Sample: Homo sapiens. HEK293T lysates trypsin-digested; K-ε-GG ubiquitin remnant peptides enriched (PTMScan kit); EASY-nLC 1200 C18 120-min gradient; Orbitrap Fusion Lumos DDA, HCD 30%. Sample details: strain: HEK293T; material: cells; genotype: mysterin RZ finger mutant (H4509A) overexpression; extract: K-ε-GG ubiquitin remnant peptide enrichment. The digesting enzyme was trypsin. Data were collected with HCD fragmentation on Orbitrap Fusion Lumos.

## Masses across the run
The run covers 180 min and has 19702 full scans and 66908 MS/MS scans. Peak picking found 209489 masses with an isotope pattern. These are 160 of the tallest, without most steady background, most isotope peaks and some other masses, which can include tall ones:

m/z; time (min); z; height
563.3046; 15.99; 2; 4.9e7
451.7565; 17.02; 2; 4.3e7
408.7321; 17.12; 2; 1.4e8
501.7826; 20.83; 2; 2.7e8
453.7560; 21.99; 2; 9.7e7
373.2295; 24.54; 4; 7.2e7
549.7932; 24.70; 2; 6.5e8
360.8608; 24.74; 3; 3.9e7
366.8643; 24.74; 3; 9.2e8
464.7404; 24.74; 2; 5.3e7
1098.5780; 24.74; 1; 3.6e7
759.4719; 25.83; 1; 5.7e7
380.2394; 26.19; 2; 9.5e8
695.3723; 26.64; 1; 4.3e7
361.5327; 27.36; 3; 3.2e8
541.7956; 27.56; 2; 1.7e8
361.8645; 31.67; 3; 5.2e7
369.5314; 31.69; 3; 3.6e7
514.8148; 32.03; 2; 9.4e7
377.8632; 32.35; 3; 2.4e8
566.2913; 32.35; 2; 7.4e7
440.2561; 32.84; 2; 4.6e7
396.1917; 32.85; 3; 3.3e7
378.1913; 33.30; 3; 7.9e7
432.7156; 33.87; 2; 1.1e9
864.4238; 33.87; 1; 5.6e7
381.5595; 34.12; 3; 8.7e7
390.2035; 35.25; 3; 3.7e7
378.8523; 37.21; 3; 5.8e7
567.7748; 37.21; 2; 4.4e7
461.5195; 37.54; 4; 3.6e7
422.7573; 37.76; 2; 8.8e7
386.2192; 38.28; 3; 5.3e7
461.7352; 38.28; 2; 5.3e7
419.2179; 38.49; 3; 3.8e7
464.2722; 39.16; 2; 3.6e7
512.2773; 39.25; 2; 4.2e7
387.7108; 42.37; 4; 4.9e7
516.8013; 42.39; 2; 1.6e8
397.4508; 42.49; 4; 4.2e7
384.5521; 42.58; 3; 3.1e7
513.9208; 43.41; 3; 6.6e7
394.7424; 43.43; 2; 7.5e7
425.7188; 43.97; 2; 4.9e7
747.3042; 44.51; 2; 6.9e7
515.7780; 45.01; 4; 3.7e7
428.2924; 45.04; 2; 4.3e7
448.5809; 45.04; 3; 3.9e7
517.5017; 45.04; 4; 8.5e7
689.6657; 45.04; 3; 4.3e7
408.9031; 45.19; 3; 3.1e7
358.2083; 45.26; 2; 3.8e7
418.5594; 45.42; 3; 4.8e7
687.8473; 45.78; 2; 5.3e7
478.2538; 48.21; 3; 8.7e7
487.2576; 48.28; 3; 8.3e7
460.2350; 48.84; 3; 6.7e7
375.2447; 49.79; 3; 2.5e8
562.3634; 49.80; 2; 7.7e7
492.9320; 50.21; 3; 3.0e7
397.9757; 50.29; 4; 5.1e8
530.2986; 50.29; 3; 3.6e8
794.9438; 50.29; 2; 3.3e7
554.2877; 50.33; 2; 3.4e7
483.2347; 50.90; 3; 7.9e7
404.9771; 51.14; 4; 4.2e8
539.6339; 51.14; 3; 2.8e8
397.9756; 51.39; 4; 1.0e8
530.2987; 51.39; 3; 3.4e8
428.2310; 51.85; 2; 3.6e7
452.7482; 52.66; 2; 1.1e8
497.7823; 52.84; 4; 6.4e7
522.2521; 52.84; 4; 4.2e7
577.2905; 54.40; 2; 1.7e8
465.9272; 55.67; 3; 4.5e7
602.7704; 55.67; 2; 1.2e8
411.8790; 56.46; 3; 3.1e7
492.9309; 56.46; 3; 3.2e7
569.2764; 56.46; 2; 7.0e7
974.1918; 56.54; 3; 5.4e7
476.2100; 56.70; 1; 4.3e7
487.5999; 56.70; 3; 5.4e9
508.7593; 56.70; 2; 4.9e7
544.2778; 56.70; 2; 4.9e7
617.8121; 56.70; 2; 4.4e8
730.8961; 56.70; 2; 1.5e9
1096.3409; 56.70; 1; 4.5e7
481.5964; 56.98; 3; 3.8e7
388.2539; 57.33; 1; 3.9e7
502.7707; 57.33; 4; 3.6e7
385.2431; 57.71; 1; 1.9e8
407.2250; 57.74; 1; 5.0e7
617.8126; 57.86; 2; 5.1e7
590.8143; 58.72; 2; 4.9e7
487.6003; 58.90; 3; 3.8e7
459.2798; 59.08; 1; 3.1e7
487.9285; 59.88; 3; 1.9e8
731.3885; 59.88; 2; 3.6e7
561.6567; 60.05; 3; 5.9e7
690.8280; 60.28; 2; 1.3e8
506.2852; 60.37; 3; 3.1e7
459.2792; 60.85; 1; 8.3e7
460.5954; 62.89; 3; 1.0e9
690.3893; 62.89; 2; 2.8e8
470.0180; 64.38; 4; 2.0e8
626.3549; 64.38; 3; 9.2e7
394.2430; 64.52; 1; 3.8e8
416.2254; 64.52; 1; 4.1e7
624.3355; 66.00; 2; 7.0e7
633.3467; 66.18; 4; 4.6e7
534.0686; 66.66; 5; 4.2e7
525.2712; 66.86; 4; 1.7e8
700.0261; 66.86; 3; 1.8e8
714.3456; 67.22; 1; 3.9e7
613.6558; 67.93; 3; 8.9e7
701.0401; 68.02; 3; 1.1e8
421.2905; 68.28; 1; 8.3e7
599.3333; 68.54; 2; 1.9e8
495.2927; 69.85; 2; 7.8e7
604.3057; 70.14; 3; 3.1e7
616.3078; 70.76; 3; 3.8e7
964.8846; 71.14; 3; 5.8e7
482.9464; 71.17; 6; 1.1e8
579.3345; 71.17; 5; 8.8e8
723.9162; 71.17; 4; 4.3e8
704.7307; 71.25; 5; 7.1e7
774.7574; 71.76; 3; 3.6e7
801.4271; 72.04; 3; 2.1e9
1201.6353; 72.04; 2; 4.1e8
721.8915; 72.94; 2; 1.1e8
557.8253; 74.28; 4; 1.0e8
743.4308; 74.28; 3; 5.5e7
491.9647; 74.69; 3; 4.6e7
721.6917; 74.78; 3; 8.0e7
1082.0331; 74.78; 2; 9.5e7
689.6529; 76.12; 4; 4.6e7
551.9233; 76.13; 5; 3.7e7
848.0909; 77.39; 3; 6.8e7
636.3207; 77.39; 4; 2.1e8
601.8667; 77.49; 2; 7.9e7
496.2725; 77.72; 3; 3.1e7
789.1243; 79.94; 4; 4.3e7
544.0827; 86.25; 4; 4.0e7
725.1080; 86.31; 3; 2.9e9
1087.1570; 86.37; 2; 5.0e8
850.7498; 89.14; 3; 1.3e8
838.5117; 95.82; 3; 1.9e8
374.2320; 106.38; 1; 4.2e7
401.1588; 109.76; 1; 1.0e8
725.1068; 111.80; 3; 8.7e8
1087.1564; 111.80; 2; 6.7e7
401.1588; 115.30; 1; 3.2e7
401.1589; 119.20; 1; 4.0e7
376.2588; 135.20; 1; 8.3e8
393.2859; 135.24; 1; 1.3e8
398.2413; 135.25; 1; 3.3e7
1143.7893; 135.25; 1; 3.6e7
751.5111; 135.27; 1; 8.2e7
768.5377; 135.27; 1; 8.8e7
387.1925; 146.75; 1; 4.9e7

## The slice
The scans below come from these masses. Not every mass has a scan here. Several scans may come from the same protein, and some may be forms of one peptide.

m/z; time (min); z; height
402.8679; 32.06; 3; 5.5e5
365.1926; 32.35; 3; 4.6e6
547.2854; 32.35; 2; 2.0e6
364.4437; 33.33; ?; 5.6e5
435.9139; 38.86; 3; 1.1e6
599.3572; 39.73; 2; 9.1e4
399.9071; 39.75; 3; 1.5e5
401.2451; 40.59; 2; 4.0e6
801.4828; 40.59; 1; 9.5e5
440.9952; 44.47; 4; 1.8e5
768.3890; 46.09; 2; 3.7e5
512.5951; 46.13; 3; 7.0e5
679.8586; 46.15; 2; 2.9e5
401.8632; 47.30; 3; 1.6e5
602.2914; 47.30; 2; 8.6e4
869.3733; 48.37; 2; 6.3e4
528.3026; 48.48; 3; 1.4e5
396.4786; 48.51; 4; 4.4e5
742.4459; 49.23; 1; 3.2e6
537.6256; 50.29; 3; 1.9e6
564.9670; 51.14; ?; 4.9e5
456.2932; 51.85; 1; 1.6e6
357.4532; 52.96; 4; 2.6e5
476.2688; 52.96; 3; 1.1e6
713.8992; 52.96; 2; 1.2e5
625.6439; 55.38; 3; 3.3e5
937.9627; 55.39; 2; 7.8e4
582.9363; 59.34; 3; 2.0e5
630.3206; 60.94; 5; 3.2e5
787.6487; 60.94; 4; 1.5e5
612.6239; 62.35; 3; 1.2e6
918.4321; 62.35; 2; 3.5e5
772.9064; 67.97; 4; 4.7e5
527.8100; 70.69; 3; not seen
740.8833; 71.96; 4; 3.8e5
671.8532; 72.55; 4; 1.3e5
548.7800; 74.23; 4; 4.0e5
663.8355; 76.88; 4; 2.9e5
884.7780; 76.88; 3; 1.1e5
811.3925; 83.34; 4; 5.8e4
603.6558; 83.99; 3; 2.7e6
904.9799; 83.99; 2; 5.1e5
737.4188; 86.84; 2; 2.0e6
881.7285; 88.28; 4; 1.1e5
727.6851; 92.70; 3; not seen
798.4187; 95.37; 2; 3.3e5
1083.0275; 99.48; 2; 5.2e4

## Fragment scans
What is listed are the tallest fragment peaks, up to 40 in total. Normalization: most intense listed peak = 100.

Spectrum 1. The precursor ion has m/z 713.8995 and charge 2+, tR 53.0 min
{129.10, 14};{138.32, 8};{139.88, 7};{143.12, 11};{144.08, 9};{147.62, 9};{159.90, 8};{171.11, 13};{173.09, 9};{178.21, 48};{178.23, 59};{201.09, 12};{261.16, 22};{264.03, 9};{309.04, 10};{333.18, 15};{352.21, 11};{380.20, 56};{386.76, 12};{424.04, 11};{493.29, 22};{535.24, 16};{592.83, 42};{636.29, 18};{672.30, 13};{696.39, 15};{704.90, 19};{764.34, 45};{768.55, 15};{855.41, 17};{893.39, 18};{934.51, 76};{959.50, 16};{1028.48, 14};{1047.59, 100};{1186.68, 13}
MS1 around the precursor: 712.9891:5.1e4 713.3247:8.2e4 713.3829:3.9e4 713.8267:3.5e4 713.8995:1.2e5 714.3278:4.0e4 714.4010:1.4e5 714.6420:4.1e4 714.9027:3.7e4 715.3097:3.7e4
Labelled peaks: 143.12 LG-CO internal, 171.11 LG internal, 352.21 a2, 380.20 b2, 493.29 b3, 592.83 y11++, 704.90 prec-H2O++, 934.51 y9, 1047.59 y10
Match: K(gg)HLGTLNFGGIR (probable)
Source protein: V-type proton ATPase 116 kDa subunit a 1 (ATP6V0A1, Q93050)

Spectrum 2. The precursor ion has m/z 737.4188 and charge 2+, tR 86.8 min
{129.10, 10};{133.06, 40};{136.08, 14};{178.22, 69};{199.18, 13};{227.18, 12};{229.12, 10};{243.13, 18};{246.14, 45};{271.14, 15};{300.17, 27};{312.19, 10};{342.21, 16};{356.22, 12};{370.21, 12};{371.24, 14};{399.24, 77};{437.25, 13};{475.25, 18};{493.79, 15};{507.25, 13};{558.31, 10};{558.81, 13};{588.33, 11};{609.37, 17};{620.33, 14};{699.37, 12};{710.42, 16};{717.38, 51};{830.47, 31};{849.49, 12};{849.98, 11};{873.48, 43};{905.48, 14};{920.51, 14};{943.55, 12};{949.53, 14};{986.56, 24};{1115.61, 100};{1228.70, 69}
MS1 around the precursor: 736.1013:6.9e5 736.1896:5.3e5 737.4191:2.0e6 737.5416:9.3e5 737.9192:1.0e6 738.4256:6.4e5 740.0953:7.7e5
Labelled peaks: 133.06 y1, 136.08 imm(Y), 199.18 LL-CO internal, 227.18 LL internal, 229.12 y2-NH3, 243.13 LE internal, 246.14 y2, 300.17 b2, 312.19 PIT internal, 342.21 K(gg)V internal, 356.22 LEL internal, 371.24 a3, 399.24 b3, 437.25 b7++, 475.25 PITY internal, 493.79 b8++, 507.25 TYLE internal, 558.31 b9++, 558.81 b9++ 13C, 588.33 PITYL internal, 609.37 b5, 710.42 b6, 717.38 PITYLE internal, 873.48 b7, 986.56 b8, 1115.61 b9, 1228.70 b10
Match: GK(gg)VPITYLELLN (confident)
Source protein: Endophilin-B1 (SH3GLB1, Q9Y371)

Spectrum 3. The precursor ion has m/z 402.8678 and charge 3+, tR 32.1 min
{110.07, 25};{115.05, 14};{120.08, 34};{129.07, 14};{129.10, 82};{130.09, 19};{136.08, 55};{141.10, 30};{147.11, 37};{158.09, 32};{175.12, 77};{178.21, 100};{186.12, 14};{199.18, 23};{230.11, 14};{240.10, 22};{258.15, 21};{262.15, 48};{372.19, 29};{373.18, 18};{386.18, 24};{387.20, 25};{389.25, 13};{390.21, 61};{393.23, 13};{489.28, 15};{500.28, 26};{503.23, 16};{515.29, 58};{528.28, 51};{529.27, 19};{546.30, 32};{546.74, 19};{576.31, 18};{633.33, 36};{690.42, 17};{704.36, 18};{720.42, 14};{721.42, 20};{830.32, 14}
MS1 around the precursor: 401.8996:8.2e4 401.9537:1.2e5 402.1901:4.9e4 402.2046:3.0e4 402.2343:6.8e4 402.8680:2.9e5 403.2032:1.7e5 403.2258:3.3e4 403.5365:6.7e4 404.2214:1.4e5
Labelled peaks: 158.09 y1-NH3, 175.12 y1, 372.19 b2, 373.18 y3-NH3, 390.21 y3, 489.28 y4, 503.23 b3, 529.27 y5-NH3, 546.30 y5, 633.33 y6, 704.36 y7
Match: K(gg)EMASGVNTR (confident)
Source protein: V-type proton ATPase 116 kDa subunit a 1 (ATP6V0A1, Q93050)

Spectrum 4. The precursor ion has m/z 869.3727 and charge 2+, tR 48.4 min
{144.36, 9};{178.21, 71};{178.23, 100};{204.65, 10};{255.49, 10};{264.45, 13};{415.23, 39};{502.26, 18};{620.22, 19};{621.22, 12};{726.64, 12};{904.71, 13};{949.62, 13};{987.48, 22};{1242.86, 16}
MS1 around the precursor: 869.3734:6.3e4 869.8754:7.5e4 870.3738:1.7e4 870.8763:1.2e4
Labelled peaks: 415.23 y4, 502.26 y5, 620.22 b5, 987.48 y8
Match: (pyro)-QYTEDMDQK(gg)SPGNK (probable)
Source protein: GATOR2 complex protein MIOS (MIOS, Q9NXC5)

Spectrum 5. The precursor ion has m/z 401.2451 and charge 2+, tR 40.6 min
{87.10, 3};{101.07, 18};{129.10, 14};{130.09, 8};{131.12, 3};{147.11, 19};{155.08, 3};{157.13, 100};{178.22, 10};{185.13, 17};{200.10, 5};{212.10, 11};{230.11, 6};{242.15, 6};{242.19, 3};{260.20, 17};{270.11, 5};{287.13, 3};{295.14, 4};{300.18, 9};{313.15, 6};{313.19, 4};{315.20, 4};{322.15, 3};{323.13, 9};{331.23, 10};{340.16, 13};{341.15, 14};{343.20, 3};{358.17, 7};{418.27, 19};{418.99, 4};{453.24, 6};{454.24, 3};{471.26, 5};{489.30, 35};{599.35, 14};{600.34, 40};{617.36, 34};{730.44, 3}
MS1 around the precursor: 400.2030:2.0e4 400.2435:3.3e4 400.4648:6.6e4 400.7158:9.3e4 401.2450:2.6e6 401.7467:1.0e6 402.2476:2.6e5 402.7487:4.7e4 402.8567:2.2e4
Labelled peaks: 101.07 imm(Q), 129.10 y1-H2O, 130.09 y1-NH3, 147.11 y1, 157.13 a2, 185.13 b2, 200.10 QA internal, 212.10 ASA-H2O internal, 230.11 ASA internal, 242.15 LQ internal, 242.19 y2-H2O, 260.20 y2, 287.13 QAS internal, 300.18 y6-H2O++, 313.19 b3, 331.23 y3, 343.20 ASAL internal, 358.17 QASA internal, 418.27 y4, 453.24 b5-H2O, 471.26 b5, 489.30 y5, 599.35 y6-H2O, 600.34 y6-NH3, 617.36 y6, 730.44 y7
Match: ALQASALK (confident)
Source protein: Fructose-bisphosphate aldolase A (ALDOA, P04075)

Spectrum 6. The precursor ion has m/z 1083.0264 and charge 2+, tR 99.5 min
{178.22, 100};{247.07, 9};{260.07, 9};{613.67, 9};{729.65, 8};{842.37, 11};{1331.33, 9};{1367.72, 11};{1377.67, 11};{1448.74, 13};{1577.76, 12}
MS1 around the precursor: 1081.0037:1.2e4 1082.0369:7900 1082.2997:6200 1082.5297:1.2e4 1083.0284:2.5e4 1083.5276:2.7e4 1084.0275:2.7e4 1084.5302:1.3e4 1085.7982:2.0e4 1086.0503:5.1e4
Labelled peaks: 247.07 b2, 1448.74 y11, 1577.76 y12
Match: DMIDLEANFEK(gg)IENELK (possible)
Source protein: V-type proton ATPase 116 kDa subunit a 1 (ATP6V0A1, Q93050), if the peptide is right

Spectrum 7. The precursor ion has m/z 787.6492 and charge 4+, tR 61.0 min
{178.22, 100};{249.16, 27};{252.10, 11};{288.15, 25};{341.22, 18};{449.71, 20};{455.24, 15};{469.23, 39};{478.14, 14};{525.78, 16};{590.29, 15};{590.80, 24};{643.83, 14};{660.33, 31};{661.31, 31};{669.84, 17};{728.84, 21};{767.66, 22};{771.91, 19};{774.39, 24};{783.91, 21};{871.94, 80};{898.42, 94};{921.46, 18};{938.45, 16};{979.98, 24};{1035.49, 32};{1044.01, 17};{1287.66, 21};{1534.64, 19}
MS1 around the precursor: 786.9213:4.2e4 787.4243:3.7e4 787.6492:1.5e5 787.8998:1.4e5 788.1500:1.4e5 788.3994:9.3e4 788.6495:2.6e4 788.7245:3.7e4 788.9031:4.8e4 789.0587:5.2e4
Labelled peaks: 449.71 y8++, 469.23 b8++, 525.78 b9++, 590.29 b10++, 660.33 b12-H2O++, 661.31 b6, 728.84 y13++, 774.39 b7, 898.42 y8
Match: ALSDHHIYLEGTLLKPNM(ox)VTPGHAC(cam)TQK (probable)
Source protein: Fructose-bisphosphate aldolase A (ALDOA, P04075)

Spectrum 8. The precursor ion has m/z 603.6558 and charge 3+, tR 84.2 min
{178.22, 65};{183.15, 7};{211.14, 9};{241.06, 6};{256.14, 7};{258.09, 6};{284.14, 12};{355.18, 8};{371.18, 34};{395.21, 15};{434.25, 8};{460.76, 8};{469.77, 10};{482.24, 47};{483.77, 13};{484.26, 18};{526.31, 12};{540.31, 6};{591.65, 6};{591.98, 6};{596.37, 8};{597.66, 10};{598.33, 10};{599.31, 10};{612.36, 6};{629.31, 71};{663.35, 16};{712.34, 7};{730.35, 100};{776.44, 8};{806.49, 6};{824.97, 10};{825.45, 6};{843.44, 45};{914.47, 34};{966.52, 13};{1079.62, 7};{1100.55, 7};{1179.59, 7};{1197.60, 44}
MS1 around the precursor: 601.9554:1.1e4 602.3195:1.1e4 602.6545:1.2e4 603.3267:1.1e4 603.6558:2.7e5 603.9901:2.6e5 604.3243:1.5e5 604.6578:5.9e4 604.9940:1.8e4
Labelled peaks: 183.15 PL-CO internal, 211.14 PL internal, 256.14 PW-CO internal, 258.09 b2, 284.14 PW internal, 355.18 PWA internal, 371.18 b3, 395.21 y3, 482.24 y4, 483.77 b8++, 484.26 b4, 540.31 b9++, 597.66 prec-H2O+++, 599.31 y10++, 612.36 b5, 629.31 y5, 663.35 y11++, 712.34 y6-H2O, 730.35 y6, 776.44 y13++, 824.97 y14++, 843.44 y7, 914.47 y8, 966.52 b8, 1079.62 b9, 1100.55 y9, 1179.59 y10-H2O, 1197.60 y10
Match: C(cam)PLLKPWALTFSYGR (confident)
Source protein: Fructose-bisphosphate aldolase A (ALDOA, P04075)

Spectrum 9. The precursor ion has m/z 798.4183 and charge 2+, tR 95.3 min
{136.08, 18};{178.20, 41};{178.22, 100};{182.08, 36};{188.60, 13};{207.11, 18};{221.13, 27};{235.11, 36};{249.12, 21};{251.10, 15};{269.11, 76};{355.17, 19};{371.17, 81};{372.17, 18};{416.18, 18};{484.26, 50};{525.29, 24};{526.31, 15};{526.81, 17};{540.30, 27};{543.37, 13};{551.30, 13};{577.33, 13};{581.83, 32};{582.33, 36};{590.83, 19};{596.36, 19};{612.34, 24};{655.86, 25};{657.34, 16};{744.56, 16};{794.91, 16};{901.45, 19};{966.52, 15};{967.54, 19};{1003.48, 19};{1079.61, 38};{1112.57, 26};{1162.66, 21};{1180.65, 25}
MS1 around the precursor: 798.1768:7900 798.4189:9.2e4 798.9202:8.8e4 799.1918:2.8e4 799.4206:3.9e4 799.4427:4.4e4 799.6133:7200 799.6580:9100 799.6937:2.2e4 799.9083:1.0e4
Compared with scan 8, this peptide measures about 213.12 Da lighter. Shared peaks include that scan's b3, b4, b5, b8, b9 and b9++. Shifted by that mass: scan 8's y3 to 182.08 (y1 here), y4 to 269.11 (y2 here), y5 to 416.18 (y3 here).
Labelled peaks: 136.08 imm(Y), 182.08 y1, 207.11 FS-CO internal, 221.13 TF-CO internal, 235.11 FS internal, 249.12 TF internal, 251.10 y2-H2O, 269.11 y2, 355.17 PWA internal, 371.17 b3, 416.18 y3, 484.26 b4, 540.30 b9++, 581.83 b10-H2O++, 582.33 b10-NH3++, 590.83 b10++, 612.34 b5, 655.86 b11-NH3++, 966.52 b8, 1079.61 b9, 1112.57 y9, 1162.66 b10-H2O, 1180.65 b10
Match: C(cam)PLLKPWALTFSY (confident)
Source protein: Fructose-bisphosphate aldolase A (ALDOA, P04075)

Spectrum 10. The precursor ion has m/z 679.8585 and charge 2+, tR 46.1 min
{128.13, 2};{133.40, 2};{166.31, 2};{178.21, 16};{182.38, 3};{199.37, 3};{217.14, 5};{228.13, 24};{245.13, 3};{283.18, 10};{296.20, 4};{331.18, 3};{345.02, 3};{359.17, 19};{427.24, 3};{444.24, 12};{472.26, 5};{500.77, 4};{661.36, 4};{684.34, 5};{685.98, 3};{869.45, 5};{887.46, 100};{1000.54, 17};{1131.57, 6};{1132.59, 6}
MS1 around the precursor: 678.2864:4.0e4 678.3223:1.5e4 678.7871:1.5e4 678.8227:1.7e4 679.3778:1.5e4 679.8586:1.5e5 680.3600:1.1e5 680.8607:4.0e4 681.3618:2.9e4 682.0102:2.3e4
Labelled peaks: 217.14 IM-CO internal, 228.13 b3, 245.13 IM internal, 331.18 a4, 359.17 b4, 444.24 y7++, 472.26 b5, 500.77 y8++, 661.36 y5, 869.45 y7-H2O, 887.46 y7, 1000.54 y8, 1131.57 y9
Match: GGIMLPEK(gg)SQGK (likely); else GGIMLPEKSQGK(gg) (unlikely)
Source protein: 10 kDa heat shock protein, mitochondrial (HSPE1, P61604)

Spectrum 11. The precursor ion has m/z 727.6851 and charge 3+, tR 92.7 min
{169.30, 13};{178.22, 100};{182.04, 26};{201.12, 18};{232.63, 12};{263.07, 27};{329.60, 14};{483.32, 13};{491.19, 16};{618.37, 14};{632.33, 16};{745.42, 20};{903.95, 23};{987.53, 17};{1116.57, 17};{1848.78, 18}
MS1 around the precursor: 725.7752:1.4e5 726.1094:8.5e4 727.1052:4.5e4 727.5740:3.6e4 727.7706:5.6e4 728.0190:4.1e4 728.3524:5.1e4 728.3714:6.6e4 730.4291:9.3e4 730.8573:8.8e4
Labelled peaks: 263.07 b2, 491.19 b4, 632.33 y5, 745.42 y6, 987.53 y7, 1116.57 y8
Match: DM(ox)IDLEANFEK(gg)IENELK (probable)
Source protein: V-type proton ATPase 116 kDa subunit a 1 (ATP6V0A1, Q93050)

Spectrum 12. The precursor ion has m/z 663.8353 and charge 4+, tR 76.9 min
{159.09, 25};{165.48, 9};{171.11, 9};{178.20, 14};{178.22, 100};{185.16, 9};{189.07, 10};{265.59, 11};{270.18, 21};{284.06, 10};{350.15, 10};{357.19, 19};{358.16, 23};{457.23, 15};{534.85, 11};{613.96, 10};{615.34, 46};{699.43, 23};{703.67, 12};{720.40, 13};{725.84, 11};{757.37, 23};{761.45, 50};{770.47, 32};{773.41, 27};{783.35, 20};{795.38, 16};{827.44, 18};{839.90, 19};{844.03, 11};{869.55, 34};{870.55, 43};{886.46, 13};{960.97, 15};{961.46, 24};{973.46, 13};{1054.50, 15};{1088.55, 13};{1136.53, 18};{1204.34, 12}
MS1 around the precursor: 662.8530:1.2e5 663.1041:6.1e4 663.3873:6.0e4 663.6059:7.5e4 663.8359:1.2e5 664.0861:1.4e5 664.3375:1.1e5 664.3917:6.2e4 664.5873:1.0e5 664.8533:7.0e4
Labelled peaks: 159.09 imm(W), 171.11 b2, 270.18 b3, 615.34 y5, 725.84 y12++, 757.37 y17+++, 783.35 y13++, 839.90 y14++, 960.97 y15++, 973.46 y8, 1136.53 y9
Match: LGVLYWK(gg)LDADKYENDPELEK (confident)
Source protein: Acireductone dioxygenase (ADI1, Q9BV57)

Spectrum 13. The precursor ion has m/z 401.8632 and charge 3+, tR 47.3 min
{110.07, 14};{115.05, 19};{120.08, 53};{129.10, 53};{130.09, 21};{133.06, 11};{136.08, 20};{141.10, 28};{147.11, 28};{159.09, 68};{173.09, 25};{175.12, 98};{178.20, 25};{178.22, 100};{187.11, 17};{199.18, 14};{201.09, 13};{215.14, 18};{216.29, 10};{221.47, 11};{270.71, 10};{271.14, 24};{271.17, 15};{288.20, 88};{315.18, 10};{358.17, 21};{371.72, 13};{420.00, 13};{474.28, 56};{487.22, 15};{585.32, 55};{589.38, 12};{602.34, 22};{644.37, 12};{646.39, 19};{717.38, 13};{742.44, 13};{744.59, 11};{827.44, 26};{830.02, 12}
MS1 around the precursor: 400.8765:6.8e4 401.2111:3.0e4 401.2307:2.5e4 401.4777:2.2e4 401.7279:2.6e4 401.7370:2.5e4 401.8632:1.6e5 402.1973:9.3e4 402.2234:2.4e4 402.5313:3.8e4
Labelled peaks: 159.09 imm(W), 175.12 y1, 271.17 y2-NH3, 288.20 y2, 358.17 b2, 474.28 y3, 487.22 b3, 585.32 y4-NH3, 602.34 y4, 717.38 y5
Match: DK(gg)EDQWIR (confident)
Source protein: Acireductone dioxygenase (ADI1, Q9BV57)

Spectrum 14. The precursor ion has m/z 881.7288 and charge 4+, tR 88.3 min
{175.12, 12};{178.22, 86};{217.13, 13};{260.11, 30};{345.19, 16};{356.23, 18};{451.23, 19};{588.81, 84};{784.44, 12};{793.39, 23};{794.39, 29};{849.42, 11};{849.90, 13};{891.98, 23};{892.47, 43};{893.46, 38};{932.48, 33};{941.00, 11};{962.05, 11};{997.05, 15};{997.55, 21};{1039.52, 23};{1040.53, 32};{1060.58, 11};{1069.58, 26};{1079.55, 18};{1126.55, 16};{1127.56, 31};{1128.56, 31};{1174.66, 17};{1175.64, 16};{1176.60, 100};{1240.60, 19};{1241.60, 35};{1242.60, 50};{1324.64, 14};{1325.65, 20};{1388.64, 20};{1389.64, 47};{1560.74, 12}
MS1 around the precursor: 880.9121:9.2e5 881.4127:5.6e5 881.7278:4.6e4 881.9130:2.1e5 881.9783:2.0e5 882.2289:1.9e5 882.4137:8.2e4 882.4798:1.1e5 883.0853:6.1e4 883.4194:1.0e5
Labelled peaks: 175.12 y1, 356.23 b2, 588.81 y10++, 793.39 y14-NH3++, 932.48 y8, 1060.58 b19-H2O++, 1069.58 b19++, 1079.55 y9, 1174.66 b21++, 1176.60 y10
Match: K(gg)LPPLPSLTSQPHQVLASEPIPFSDLQQVSR (possible)
Source protein: Ragulator complex protein LAMTOR1 (LAMTOR1, Q6IAA8), if the peptide is right

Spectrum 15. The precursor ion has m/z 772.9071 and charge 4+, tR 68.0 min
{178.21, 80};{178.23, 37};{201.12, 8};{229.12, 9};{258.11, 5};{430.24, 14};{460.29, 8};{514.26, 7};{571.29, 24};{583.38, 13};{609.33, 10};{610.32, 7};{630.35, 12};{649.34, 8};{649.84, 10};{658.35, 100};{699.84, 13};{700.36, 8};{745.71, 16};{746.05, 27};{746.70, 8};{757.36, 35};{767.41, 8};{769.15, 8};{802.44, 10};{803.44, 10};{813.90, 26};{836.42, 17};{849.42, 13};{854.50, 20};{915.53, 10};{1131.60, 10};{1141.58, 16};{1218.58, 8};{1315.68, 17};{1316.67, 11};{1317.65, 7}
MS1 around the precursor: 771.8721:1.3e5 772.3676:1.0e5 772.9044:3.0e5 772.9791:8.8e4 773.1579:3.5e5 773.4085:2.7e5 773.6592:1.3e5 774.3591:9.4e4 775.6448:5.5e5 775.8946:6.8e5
Labelled peaks: 430.24 y4, 514.26 y9-NH3++, 571.29 y10++, 583.38 b5, 609.33 PPTK(gg)A internal, 630.35 y6, 699.84 y13++, 745.71 y20+++, 746.05 y20+++ 13C, 757.36 y14++, 767.41 y7, 813.90 y15++, 849.42 y16++, 854.50 b8, 1141.58 y10
Match: KLLLDPSSPPTK(gg)ALN(deam)GAEPNYHSLPSAR (probable)
Source protein: Ragulator complex protein LAMTOR1 (LAMTOR1, Q6IAA8)

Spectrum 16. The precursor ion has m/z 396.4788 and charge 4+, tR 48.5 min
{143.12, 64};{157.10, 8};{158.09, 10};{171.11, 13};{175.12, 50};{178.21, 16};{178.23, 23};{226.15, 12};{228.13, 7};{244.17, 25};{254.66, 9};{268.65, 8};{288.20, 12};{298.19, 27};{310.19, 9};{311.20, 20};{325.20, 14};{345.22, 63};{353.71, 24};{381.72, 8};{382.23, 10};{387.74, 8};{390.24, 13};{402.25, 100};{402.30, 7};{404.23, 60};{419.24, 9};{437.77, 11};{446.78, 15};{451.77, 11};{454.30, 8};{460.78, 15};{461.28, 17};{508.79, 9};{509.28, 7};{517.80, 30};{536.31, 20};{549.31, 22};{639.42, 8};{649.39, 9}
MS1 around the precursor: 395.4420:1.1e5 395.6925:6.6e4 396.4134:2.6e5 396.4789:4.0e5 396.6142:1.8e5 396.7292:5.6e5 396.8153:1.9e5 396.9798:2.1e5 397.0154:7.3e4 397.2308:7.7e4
Labelled peaks: 143.12 LG-CO internal, 158.09 y1-NH3, 171.11 LG internal, 175.12 y1, 228.13 LN internal, 268.65 b3++, 288.20 y2, 325.20 b4++, 345.22 y3, 353.71 b5++, 402.25 y4, 404.23 b6++, 451.77 b7-H2O++, 460.78 b7++, 461.28 b7++ 13C, 508.79 b8-H2O++, 509.28 b8-NH3++, 517.80 b8++, 536.31 b3, 549.31 y5, 649.39 b4
Match: RK(gg)HLGTLNFGGIR (confident)
Source protein: V-type proton ATPase 116 kDa subunit a 1 (ATP6V0A1, Q93050)

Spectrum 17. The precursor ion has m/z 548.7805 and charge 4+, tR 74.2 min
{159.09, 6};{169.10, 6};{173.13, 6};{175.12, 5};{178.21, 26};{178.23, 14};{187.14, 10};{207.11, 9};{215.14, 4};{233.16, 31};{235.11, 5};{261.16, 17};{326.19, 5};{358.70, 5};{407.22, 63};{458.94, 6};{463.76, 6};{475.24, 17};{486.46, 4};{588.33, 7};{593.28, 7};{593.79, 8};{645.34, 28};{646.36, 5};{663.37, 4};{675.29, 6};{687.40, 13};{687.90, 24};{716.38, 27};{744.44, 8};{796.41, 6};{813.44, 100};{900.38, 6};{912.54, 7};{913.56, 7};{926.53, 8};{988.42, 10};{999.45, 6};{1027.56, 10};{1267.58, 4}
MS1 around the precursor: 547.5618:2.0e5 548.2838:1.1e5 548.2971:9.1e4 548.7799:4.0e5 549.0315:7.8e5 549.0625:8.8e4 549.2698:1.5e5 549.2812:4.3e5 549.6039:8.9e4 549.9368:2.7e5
Labelled peaks: 169.10 PA internal, 175.12 y1, 187.14 TL-CO internal, 215.14 TL internal, 233.16 a2, 261.16 b2, 358.70 y6++, 407.22 y7++, 463.76 y8++, 475.24 y3, 588.33 y4, 645.34 y5, 716.38 y6, 796.41 y7-NH3, 813.44 y7, 926.53 y8, 1027.56 y9
Match: IFMEK(gg)GDMVTLPAGIYHR (confident)
Source protein: Acireductone dioxygenase (ADI1, Q9BV57)

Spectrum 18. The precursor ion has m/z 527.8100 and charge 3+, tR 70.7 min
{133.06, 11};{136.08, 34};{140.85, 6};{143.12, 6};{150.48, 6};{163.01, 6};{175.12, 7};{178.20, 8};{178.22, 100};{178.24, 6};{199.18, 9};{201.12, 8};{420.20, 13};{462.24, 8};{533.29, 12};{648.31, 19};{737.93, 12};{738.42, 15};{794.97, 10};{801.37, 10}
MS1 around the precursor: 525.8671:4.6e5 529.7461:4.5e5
Labelled peaks: no ion series assigned
Match: unknown

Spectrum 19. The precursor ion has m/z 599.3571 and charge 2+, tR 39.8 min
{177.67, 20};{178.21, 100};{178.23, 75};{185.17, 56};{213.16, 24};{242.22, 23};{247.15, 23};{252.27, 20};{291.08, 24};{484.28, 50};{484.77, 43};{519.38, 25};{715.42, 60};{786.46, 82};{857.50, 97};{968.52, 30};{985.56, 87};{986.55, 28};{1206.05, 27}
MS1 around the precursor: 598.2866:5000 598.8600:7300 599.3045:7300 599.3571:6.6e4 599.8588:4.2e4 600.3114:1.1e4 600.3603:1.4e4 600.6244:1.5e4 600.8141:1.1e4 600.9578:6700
Labelled peaks: 185.17 a2, 213.16 b2, 484.77 y8-NH3++, 715.42 y5, 786.46 y6, 857.50 y7, 968.52 y8-NH3, 985.56 y8
Match: VLQAAAK(gg)NIR (probable)
Source protein: V-type proton ATPase 116 kDa subunit a 1 (ATP6V0A1, Q93050)

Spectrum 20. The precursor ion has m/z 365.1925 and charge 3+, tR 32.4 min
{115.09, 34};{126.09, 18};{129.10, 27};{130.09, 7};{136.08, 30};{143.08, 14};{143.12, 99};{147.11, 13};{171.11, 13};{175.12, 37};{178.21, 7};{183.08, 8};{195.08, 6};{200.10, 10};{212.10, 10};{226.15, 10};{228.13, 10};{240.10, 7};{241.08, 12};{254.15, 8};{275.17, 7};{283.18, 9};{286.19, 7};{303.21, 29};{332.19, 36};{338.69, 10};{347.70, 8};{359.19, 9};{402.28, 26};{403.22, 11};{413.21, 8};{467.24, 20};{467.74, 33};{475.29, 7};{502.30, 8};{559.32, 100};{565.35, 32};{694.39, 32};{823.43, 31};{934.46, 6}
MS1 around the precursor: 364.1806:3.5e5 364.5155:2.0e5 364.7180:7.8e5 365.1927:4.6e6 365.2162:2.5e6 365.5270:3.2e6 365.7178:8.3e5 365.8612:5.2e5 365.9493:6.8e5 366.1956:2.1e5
Labelled peaks: 115.09 a2, 136.08 imm(Y), 143.08 b2, 175.12 y1, 200.10 AQ internal, 283.18 y4++, 286.19 y2-NH3, 303.21 y2, 338.69 y5-H2O++, 347.70 y5++, 402.28 y3, 403.22 y6-H2O++, 467.24 y7-H2O++, 467.74 y7-NH3++, 565.35 y4, 694.39 y5, 823.43 y6, 934.46 y7-NH3
Match: AAQEEYVKR (confident)
Source protein: Fructose-bisphosphate aldolase A (ALDOA, P04075)

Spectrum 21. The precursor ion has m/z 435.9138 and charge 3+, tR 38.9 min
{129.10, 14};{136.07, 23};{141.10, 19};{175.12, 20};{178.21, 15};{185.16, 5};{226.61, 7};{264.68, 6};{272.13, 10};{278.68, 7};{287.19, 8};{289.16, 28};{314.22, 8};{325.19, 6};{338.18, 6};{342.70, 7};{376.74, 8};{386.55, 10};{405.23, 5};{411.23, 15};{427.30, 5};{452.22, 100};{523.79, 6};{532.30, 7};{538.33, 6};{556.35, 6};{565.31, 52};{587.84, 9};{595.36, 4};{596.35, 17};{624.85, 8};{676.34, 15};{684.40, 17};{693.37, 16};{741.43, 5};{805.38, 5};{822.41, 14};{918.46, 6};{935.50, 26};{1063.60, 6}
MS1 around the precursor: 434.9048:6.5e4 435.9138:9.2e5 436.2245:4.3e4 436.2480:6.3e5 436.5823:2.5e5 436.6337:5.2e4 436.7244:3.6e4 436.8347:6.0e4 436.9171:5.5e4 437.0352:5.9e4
Labelled peaks: 136.07 imm(Y), 175.12 y1, 226.61 y3++, 272.13 y2-NH3, 289.16 y2, 452.22 y3, 565.31 y4, 595.36 b4-H2O, 596.35 b4-NH3, 676.34 y5-NH3, 693.37 y5, 741.43 b5, 805.38 y6-NH3, 822.41 y6, 918.46 y7-NH3, 935.50 y7
Match: KK(gg)LEQLYNR (possible); else K(gg)KLEQLYNR (unlikely)
Source protein: DCN1-like protein 1 (DCUN1D1, Q96GG9)

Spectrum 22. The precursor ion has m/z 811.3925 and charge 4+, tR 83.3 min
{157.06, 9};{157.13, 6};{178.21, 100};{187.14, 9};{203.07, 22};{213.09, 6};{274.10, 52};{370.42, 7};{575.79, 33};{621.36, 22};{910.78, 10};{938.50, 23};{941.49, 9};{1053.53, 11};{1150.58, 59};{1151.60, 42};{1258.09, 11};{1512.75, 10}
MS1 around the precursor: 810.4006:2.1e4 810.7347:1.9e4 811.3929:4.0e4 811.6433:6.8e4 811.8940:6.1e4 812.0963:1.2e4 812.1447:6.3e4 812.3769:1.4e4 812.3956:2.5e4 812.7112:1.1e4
Labelled peaks: no ion series assigned
Match: no reliable match

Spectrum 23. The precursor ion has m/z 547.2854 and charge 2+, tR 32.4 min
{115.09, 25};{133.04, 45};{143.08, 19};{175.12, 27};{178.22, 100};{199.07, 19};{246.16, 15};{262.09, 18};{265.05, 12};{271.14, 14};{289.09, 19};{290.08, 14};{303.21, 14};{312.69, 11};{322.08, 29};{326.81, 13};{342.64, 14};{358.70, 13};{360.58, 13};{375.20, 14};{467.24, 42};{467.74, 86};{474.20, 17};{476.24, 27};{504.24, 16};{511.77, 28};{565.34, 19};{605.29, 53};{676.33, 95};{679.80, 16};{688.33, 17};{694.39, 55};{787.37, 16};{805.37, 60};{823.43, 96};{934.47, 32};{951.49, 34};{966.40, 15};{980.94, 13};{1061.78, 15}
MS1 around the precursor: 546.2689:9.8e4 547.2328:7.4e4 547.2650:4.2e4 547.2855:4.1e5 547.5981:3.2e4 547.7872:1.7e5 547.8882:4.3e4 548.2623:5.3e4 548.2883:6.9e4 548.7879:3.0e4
Same neutral mass as scan 20, in a different charge state and at about the same time. Shared peaks include scan 20's b2, y1, y2, y4, y5 and y6.
Labelled peaks: 115.09 a2, 143.08 b2, 175.12 y1, 271.14 b3, 303.21 y2, 467.24 y7-H2O++, 467.74 y7-NH3++, 476.24 y7++, 511.77 y8++, 565.34 y4, 694.39 y5, 823.43 y6, 934.47 y7-NH3, 951.49 y7
Match: AAQEEYVKR (confident)
Source protein: Fructose-bisphosphate aldolase A (ALDOA, P04075)

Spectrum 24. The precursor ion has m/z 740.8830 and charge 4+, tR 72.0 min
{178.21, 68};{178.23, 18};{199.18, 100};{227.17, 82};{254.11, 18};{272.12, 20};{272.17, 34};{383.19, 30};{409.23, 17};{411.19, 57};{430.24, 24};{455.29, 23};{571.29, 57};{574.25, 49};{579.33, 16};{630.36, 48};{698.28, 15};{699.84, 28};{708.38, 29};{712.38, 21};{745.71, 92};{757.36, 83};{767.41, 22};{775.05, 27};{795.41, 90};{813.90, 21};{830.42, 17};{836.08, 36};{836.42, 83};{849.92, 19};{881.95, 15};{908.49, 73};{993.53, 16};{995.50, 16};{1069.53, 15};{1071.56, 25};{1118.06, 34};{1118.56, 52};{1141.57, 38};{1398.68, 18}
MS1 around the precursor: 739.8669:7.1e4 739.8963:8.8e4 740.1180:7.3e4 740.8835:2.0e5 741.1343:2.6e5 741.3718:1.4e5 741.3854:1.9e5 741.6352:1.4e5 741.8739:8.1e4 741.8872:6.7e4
Compared with scan 15, this peptide measures about 128.10 Da lighter. The peaks in common include scan 15's y6, y7, y10, y10++, y13++, y14++, y15++ and y20+++. Shifted by that mass: scan 15's b5 to 455.29 (b4 here).
Labelled peaks: 199.18 a2, 227.17 b2, 254.11 PSS-H2O internal, 272.12 PSS internal, 383.19 SPPT internal, 430.24 y4, 455.29 b4, 571.29 y10++, 630.36 y6, 699.84 y13++, 745.71 y20+++, 757.36 y14++, 767.41 y7, 813.90 y15++, 836.08 y23+++, 836.42 y23+++ 13C, 1069.53 y19++, 1118.06 y20++, 1118.56 y20++ 13C, 1141.57 y10, 1398.68 y13
Match: LLLDPSSPPTK(gg)ALN(deam)GAEPNYHSLPSAR (probable)
Source protein: Ragulator complex protein LAMTOR1 (LAMTOR1, Q6IAA8)

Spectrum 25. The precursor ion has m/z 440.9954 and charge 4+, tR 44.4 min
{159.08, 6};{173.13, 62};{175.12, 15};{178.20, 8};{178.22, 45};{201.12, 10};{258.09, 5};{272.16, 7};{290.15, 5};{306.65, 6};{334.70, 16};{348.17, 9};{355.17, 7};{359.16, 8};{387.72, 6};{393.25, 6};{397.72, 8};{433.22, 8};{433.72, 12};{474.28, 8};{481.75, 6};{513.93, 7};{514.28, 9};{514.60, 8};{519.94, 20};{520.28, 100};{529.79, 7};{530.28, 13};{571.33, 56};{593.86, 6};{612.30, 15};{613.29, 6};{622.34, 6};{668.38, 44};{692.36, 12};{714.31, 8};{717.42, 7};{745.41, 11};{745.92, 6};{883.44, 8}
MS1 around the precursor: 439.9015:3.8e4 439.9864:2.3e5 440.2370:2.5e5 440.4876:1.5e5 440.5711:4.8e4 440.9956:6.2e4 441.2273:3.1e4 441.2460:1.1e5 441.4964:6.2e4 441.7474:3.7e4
Labelled peaks: 175.12 y1, 272.16 b3, 334.70 y5++, 433.22 b8-H2O++, 474.28 y3, 481.75 b9-H2O++, 571.33 y4, 668.38 y5, 745.41 y12++, 883.44 b8
Match: IGTPTRPC(cam)PLPPGK(gg)R (probable)
Source protein: Epidermal growth factor receptor substrate 15 (EPS15, P42566)

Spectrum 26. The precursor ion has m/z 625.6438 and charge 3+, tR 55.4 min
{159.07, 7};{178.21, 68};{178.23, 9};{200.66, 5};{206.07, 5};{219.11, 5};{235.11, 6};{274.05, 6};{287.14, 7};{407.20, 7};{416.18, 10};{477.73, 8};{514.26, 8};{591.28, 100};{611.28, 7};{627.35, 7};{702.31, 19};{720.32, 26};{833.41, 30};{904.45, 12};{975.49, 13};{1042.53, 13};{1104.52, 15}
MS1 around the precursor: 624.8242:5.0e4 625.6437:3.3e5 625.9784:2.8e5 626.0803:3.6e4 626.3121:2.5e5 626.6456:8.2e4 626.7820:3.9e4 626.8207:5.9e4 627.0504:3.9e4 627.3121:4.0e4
Labelled peaks: 159.07 b2, 287.14 b3, 407.20 y3, 416.18 b4, 477.73 b8-NH3++, 514.26 K(gg)EAA internal, 591.28 y5, 702.31 y6-H2O, 720.32 y6, 833.41 y7, 904.45 y8, 975.49 y9, 1042.53 b9, 1104.52 y10
Match: TGQELK(gg)EAALEPSMEK (confident)
Source protein: Growth hormone-inducible transmembrane protein (GHITM, Q9H3K2)

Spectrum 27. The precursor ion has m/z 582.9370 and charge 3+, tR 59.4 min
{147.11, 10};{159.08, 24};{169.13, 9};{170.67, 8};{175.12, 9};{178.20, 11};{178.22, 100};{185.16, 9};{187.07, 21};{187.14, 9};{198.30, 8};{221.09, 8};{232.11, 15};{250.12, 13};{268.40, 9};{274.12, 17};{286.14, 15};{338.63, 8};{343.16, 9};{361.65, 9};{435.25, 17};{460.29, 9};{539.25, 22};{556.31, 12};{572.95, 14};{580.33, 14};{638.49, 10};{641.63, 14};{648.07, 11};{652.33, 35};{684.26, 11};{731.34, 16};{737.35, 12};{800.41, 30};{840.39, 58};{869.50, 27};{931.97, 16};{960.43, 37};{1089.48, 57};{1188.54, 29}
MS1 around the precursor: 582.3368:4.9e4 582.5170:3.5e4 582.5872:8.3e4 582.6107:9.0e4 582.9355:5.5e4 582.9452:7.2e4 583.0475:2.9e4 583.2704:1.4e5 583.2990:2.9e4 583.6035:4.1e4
Labelled peaks: 159.08 a2, 175.12 y1, 187.07 b2, 286.14 b3, 580.33 y3, 731.34 y10++, 800.41 y5, 960.43 y6, 1089.48 y7, 1188.54 y8
Match: DAVLC(cam)VEC(cam)GYK(gg)YR (confident)
Source protein: DNA mismatch repair protein Msh3 (MSH3, P20585)

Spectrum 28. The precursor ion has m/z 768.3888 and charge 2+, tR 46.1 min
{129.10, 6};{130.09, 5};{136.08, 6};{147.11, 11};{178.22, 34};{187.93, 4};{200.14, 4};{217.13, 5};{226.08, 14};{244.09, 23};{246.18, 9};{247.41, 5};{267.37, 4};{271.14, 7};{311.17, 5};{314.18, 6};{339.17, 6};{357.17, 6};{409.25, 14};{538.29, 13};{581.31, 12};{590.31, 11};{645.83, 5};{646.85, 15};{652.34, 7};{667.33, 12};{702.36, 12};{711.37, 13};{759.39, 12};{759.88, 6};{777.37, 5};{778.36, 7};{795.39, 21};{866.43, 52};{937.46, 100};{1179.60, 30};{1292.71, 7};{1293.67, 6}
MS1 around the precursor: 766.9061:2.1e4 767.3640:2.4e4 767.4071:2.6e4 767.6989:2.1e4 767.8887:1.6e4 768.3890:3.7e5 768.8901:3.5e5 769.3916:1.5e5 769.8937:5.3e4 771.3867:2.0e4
Labelled peaks: 129.10 y1-H2O, 130.09 y1-NH3, 136.08 imm(Y), 147.11 y1, 226.08 b2-H2O, 244.09 b2, 246.18 y2, 271.14 AAQ internal, 314.18 K(gg)A internal, 339.17 b3-H2O, 357.17 b3, 409.25 y3, 538.29 y4, 581.31 b4-H2O, 590.31 y9++, 646.85 y10++, 652.34 b5-H2O, 667.33 y5, 759.39 prec-H2O++, 759.88 prec-NH3++, 777.37 y6-H2O, 778.36 y6-NH3, 795.39 y6, 866.43 y7, 937.46 y8, 1179.60 y9
Match: ENLK(gg)AAQEEYVK (confident)
Source protein: Fructose-bisphosphate aldolase A (ALDOA, P04075)

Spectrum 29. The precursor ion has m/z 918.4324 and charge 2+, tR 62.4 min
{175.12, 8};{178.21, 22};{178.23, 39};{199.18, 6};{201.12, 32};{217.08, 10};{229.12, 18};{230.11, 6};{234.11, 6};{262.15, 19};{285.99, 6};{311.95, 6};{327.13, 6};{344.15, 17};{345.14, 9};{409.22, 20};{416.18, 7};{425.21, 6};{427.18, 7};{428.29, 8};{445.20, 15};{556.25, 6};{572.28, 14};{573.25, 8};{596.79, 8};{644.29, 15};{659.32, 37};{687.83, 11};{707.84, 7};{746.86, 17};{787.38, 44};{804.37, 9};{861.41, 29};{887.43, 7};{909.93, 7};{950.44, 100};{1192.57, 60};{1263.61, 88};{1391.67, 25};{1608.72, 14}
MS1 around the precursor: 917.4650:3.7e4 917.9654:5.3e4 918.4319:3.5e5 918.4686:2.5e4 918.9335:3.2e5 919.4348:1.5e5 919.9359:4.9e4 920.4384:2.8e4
Labelled peaks: 175.12 y1, 201.12 a2, 217.08 DT internal, 229.12 b2, 230.11 TQ internal, 262.15 y2, 327.13 DTQ-H2O internal, 344.15 b3, 345.14 DTQ internal, 409.22 y3, 416.18 DTQA internal, 427.18 b4-H2O, 445.20 b4, 572.28 y4, 573.25 b5, 596.79 y8++, 644.29 b6, 659.32 y5, 687.83 y10-NH3++, 746.86 y11++, 787.38 y6, 804.37 y12++, 909.93 prec-NH3++, 950.44 y7, 1192.57 y8, 1263.61 y9, 1391.67 y10
Match: DIDTQAK(gg)YQSYFSR (confident)
Source protein: Deubiquitinase MYSM1 (MYSM1, Q5VVJ2)

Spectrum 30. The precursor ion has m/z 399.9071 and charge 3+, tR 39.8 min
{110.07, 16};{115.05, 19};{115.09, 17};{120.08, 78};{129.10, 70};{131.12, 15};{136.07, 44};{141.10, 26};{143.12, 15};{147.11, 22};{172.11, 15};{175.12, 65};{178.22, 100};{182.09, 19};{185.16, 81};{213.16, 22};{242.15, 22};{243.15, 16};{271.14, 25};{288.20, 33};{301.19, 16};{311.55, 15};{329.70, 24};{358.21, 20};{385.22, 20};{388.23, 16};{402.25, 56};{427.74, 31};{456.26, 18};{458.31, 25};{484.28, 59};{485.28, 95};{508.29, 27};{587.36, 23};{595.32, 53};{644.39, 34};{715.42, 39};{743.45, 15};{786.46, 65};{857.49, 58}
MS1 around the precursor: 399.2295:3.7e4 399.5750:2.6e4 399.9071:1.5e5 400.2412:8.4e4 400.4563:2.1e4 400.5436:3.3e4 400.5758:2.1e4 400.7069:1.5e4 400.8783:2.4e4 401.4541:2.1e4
The same neutral mass as scan 19, at another charge and at about the same time. Recurring here: that scan's b2, y5, y6 and y7.
Labelled peaks: 175.12 y1, 185.16 a2, 213.16 b2, 271.14 QAA internal, 288.20 y2, 358.21 y5++, 385.22 y3-NH3, 402.25 y3, 644.39 y4, 715.42 y5, 786.46 y6, 857.49 y7
Match: VLQAAAK(gg)NIR (confident)
Source protein: V-type proton ATPase 116 kDa subunit a 1 (ATP6V0A1, Q93050)

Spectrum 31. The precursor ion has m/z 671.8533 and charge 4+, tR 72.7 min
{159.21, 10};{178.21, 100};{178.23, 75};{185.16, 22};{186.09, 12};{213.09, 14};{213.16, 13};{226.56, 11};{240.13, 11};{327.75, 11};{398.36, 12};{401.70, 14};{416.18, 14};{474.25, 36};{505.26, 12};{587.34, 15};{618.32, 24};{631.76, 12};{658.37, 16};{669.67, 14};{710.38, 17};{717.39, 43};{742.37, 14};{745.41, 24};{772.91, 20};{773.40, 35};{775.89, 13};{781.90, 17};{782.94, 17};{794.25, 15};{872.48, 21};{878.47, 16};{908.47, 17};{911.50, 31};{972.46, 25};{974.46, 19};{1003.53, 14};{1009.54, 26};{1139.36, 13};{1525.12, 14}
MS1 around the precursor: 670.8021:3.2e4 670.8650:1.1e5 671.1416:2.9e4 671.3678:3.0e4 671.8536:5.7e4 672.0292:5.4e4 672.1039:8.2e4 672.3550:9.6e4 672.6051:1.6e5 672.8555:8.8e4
Labelled peaks: 186.09 b2, 505.26 b8++, 717.39 y12++, 772.91 y13-H2O++, 773.40 y13-NH3++, 781.90 y13++, 872.48 y7, 1009.54 y8
Match: GQEK(gg)PLQNIEPDLVHHLTFQAR (probable)
Source protein: Intermembrane lipid transfer protein VPS13B (VPS13B, Q7Z7G8)

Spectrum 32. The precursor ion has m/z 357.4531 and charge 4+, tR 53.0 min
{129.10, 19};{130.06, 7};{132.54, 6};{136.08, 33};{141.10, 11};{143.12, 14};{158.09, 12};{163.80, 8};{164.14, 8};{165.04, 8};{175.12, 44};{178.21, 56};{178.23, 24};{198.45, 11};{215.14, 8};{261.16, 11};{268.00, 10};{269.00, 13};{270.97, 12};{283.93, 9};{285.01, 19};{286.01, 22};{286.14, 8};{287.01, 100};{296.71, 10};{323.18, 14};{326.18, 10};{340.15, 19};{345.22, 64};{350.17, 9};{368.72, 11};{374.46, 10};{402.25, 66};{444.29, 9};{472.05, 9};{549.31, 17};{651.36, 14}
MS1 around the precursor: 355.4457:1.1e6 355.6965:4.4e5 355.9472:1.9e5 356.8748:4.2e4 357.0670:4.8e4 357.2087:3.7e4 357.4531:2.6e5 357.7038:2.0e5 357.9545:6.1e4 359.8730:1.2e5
Against scan 16, this peptide measures about 156.10 Da lighter. The peaks in common include scan 16's y1, y3, y4 and y5. Moved by the same mass, divided by the ion's charge: that scan's b6++ to 326.18 (b5++ here).
Labelled peaks: 158.09 y1-NH3, 175.12 y1, 326.18 b5++, 345.22 y3, 402.25 y4, 549.31 y5, 651.36 b5
Match: K(gg)HLGTLNFGGIR (probable)
Source protein: V-type proton ATPase 116 kDa subunit a 1 (ATP6V0A1, Q93050)

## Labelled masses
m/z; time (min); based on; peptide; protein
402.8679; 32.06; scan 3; K(gg)EMASGVNTR; ATP6V0A1
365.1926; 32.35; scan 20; AAQEEYVKR; ALDOA
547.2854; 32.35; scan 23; AAQEEYVKR; ALDOA
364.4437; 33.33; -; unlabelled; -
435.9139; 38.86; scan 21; KK(gg)LEQLYNR (site uncertain); DCUN1D1
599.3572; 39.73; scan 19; VLQAAAK(gg)NIR; ATP6V0A1
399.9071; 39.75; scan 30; VLQAAAK(gg)NIR; ATP6V0A1
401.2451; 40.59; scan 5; ALQASALK; ALDOA
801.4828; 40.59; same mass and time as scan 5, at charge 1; ALQASALK; ALDOA
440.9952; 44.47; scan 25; IGTPTRPC(cam)PLPPGK(gg)R; EPS15
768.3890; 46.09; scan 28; ENLK(gg)AAQEEYVK; ALDOA
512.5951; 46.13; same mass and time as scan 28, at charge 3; ENLK(gg)AAQEEYVK; ALDOA
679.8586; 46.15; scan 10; GGIMLPEK(gg)SQGK (site uncertain); HSPE1
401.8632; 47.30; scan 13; DK(gg)EDQWIR; ADI1
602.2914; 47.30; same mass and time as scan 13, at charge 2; DK(gg)EDQWIR; ADI1
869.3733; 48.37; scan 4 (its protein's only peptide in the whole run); (pyro)-QYTEDMDQK(gg)SPGNK; MIOS (rests on one peptide)
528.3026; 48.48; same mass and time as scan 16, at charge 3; RK(gg)HLGTLNFGGIR; ATP6V0A1
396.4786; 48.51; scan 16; RK(gg)HLGTLNFGGIR; ATP6V0A1
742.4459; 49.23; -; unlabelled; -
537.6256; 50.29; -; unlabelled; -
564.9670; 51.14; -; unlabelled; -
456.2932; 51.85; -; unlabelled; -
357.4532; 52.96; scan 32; K(gg)HLGTLNFGGIR; ATP6V0A1
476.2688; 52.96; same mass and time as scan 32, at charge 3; K(gg)HLGTLNFGGIR; ATP6V0A1
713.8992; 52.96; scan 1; K(gg)HLGTLNFGGIR; ATP6V0A1
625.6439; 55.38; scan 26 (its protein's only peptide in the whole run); TGQELK(gg)EAALEPSMEK; GHITM (rests on one peptide)
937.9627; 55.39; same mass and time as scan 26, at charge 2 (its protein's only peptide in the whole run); TGQELK(gg)EAALEPSMEK; GHITM (rests on one peptide)
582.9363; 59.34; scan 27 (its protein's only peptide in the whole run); DAVLC(cam)VEC(cam)GYK(gg)YR; MSH3 (rests on one peptide)
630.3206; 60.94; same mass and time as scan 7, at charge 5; ALSDHHIYLEGTLLKPNM(ox)VTPGHAC(cam)TQK; ALDOA
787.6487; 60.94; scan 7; ALSDHHIYLEGTLLKPNM(ox)VTPGHAC(cam)TQK; ALDOA
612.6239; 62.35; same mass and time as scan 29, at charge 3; DIDTQAK(gg)YQSYFSR; MYSM1
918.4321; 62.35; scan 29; DIDTQAK(gg)YQSYFSR; MYSM1
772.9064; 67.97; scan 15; KLLLDPSSPPTK(gg)ALN(deam)GAEPNYHSLPSAR; LAMTOR1
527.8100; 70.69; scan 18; unlabelled; -
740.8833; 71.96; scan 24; LLLDPSSPPTK(gg)ALN(deam)GAEPNYHSLPSAR; LAMTOR1
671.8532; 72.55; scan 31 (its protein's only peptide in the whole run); GQEK(gg)PLQNIEPDLVHHLTFQAR; VPS13B (rests on one peptide)
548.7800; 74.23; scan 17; IFMEK(gg)GDMVTLPAGIYHR; ADI1
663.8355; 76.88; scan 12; LGVLYWK(gg)LDADKYENDPELEK; ADI1
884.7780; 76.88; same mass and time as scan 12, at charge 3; LGVLYWK(gg)LDADKYENDPELEK; ADI1
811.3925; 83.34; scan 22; unlabelled; -
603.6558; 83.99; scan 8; C(cam)PLLKPWALTFSYGR; ALDOA
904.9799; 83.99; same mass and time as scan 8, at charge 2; C(cam)PLLKPWALTFSYGR; ALDOA
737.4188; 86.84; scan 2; GK(gg)VPITYLELLN; SH3GLB1
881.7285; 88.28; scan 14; K(gg)LPPLPSLTSQPHQVLASEPIPFSDLQQVSR (uncertain); LAMTOR1, if the peptide is right
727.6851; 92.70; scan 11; DM(ox)IDLEANFEK(gg)IENELK; ATP6V0A1
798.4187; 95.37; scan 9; C(cam)PLLKPWALTFSY; ALDOA
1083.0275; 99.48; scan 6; DMIDLEANFEK(gg)IENELK (uncertain); ATP6V0A1, if the peptide is right

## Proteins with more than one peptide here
- Scans 1, 3, 11, 16, 19, 30 and 32: 5 peptides of V-type proton ATPase 116 kDa subunit a 1 (ATP6V0A1, Q93050). These scans cover residues 93-109, 255-264, 282-291 and 665-677 of its 837 residues. Scan 6 may belong here too.
- Scans 5, 7, 8, 9, 20, 23 and 28: 6 peptides of Fructose-bisphosphate aldolase A (ALDOA, P04075). These scans cover residues 216-243, 290-312 and 319-331 of its 364 residues.
- Scans 12, 13 and 17: 3 peptides of Acireductone dioxygenase (ADI1, Q9BV57). These scans cover residues 34-54 and 109-134 of its 179 residues.
- Scans 15 and 24: 2 peptides of Ragulator complex protein LAMTOR1 (LAMTOR1, Q6IAA8). These scans cover residues 20-47 of its 161 residues. Scan 14 may belong here too.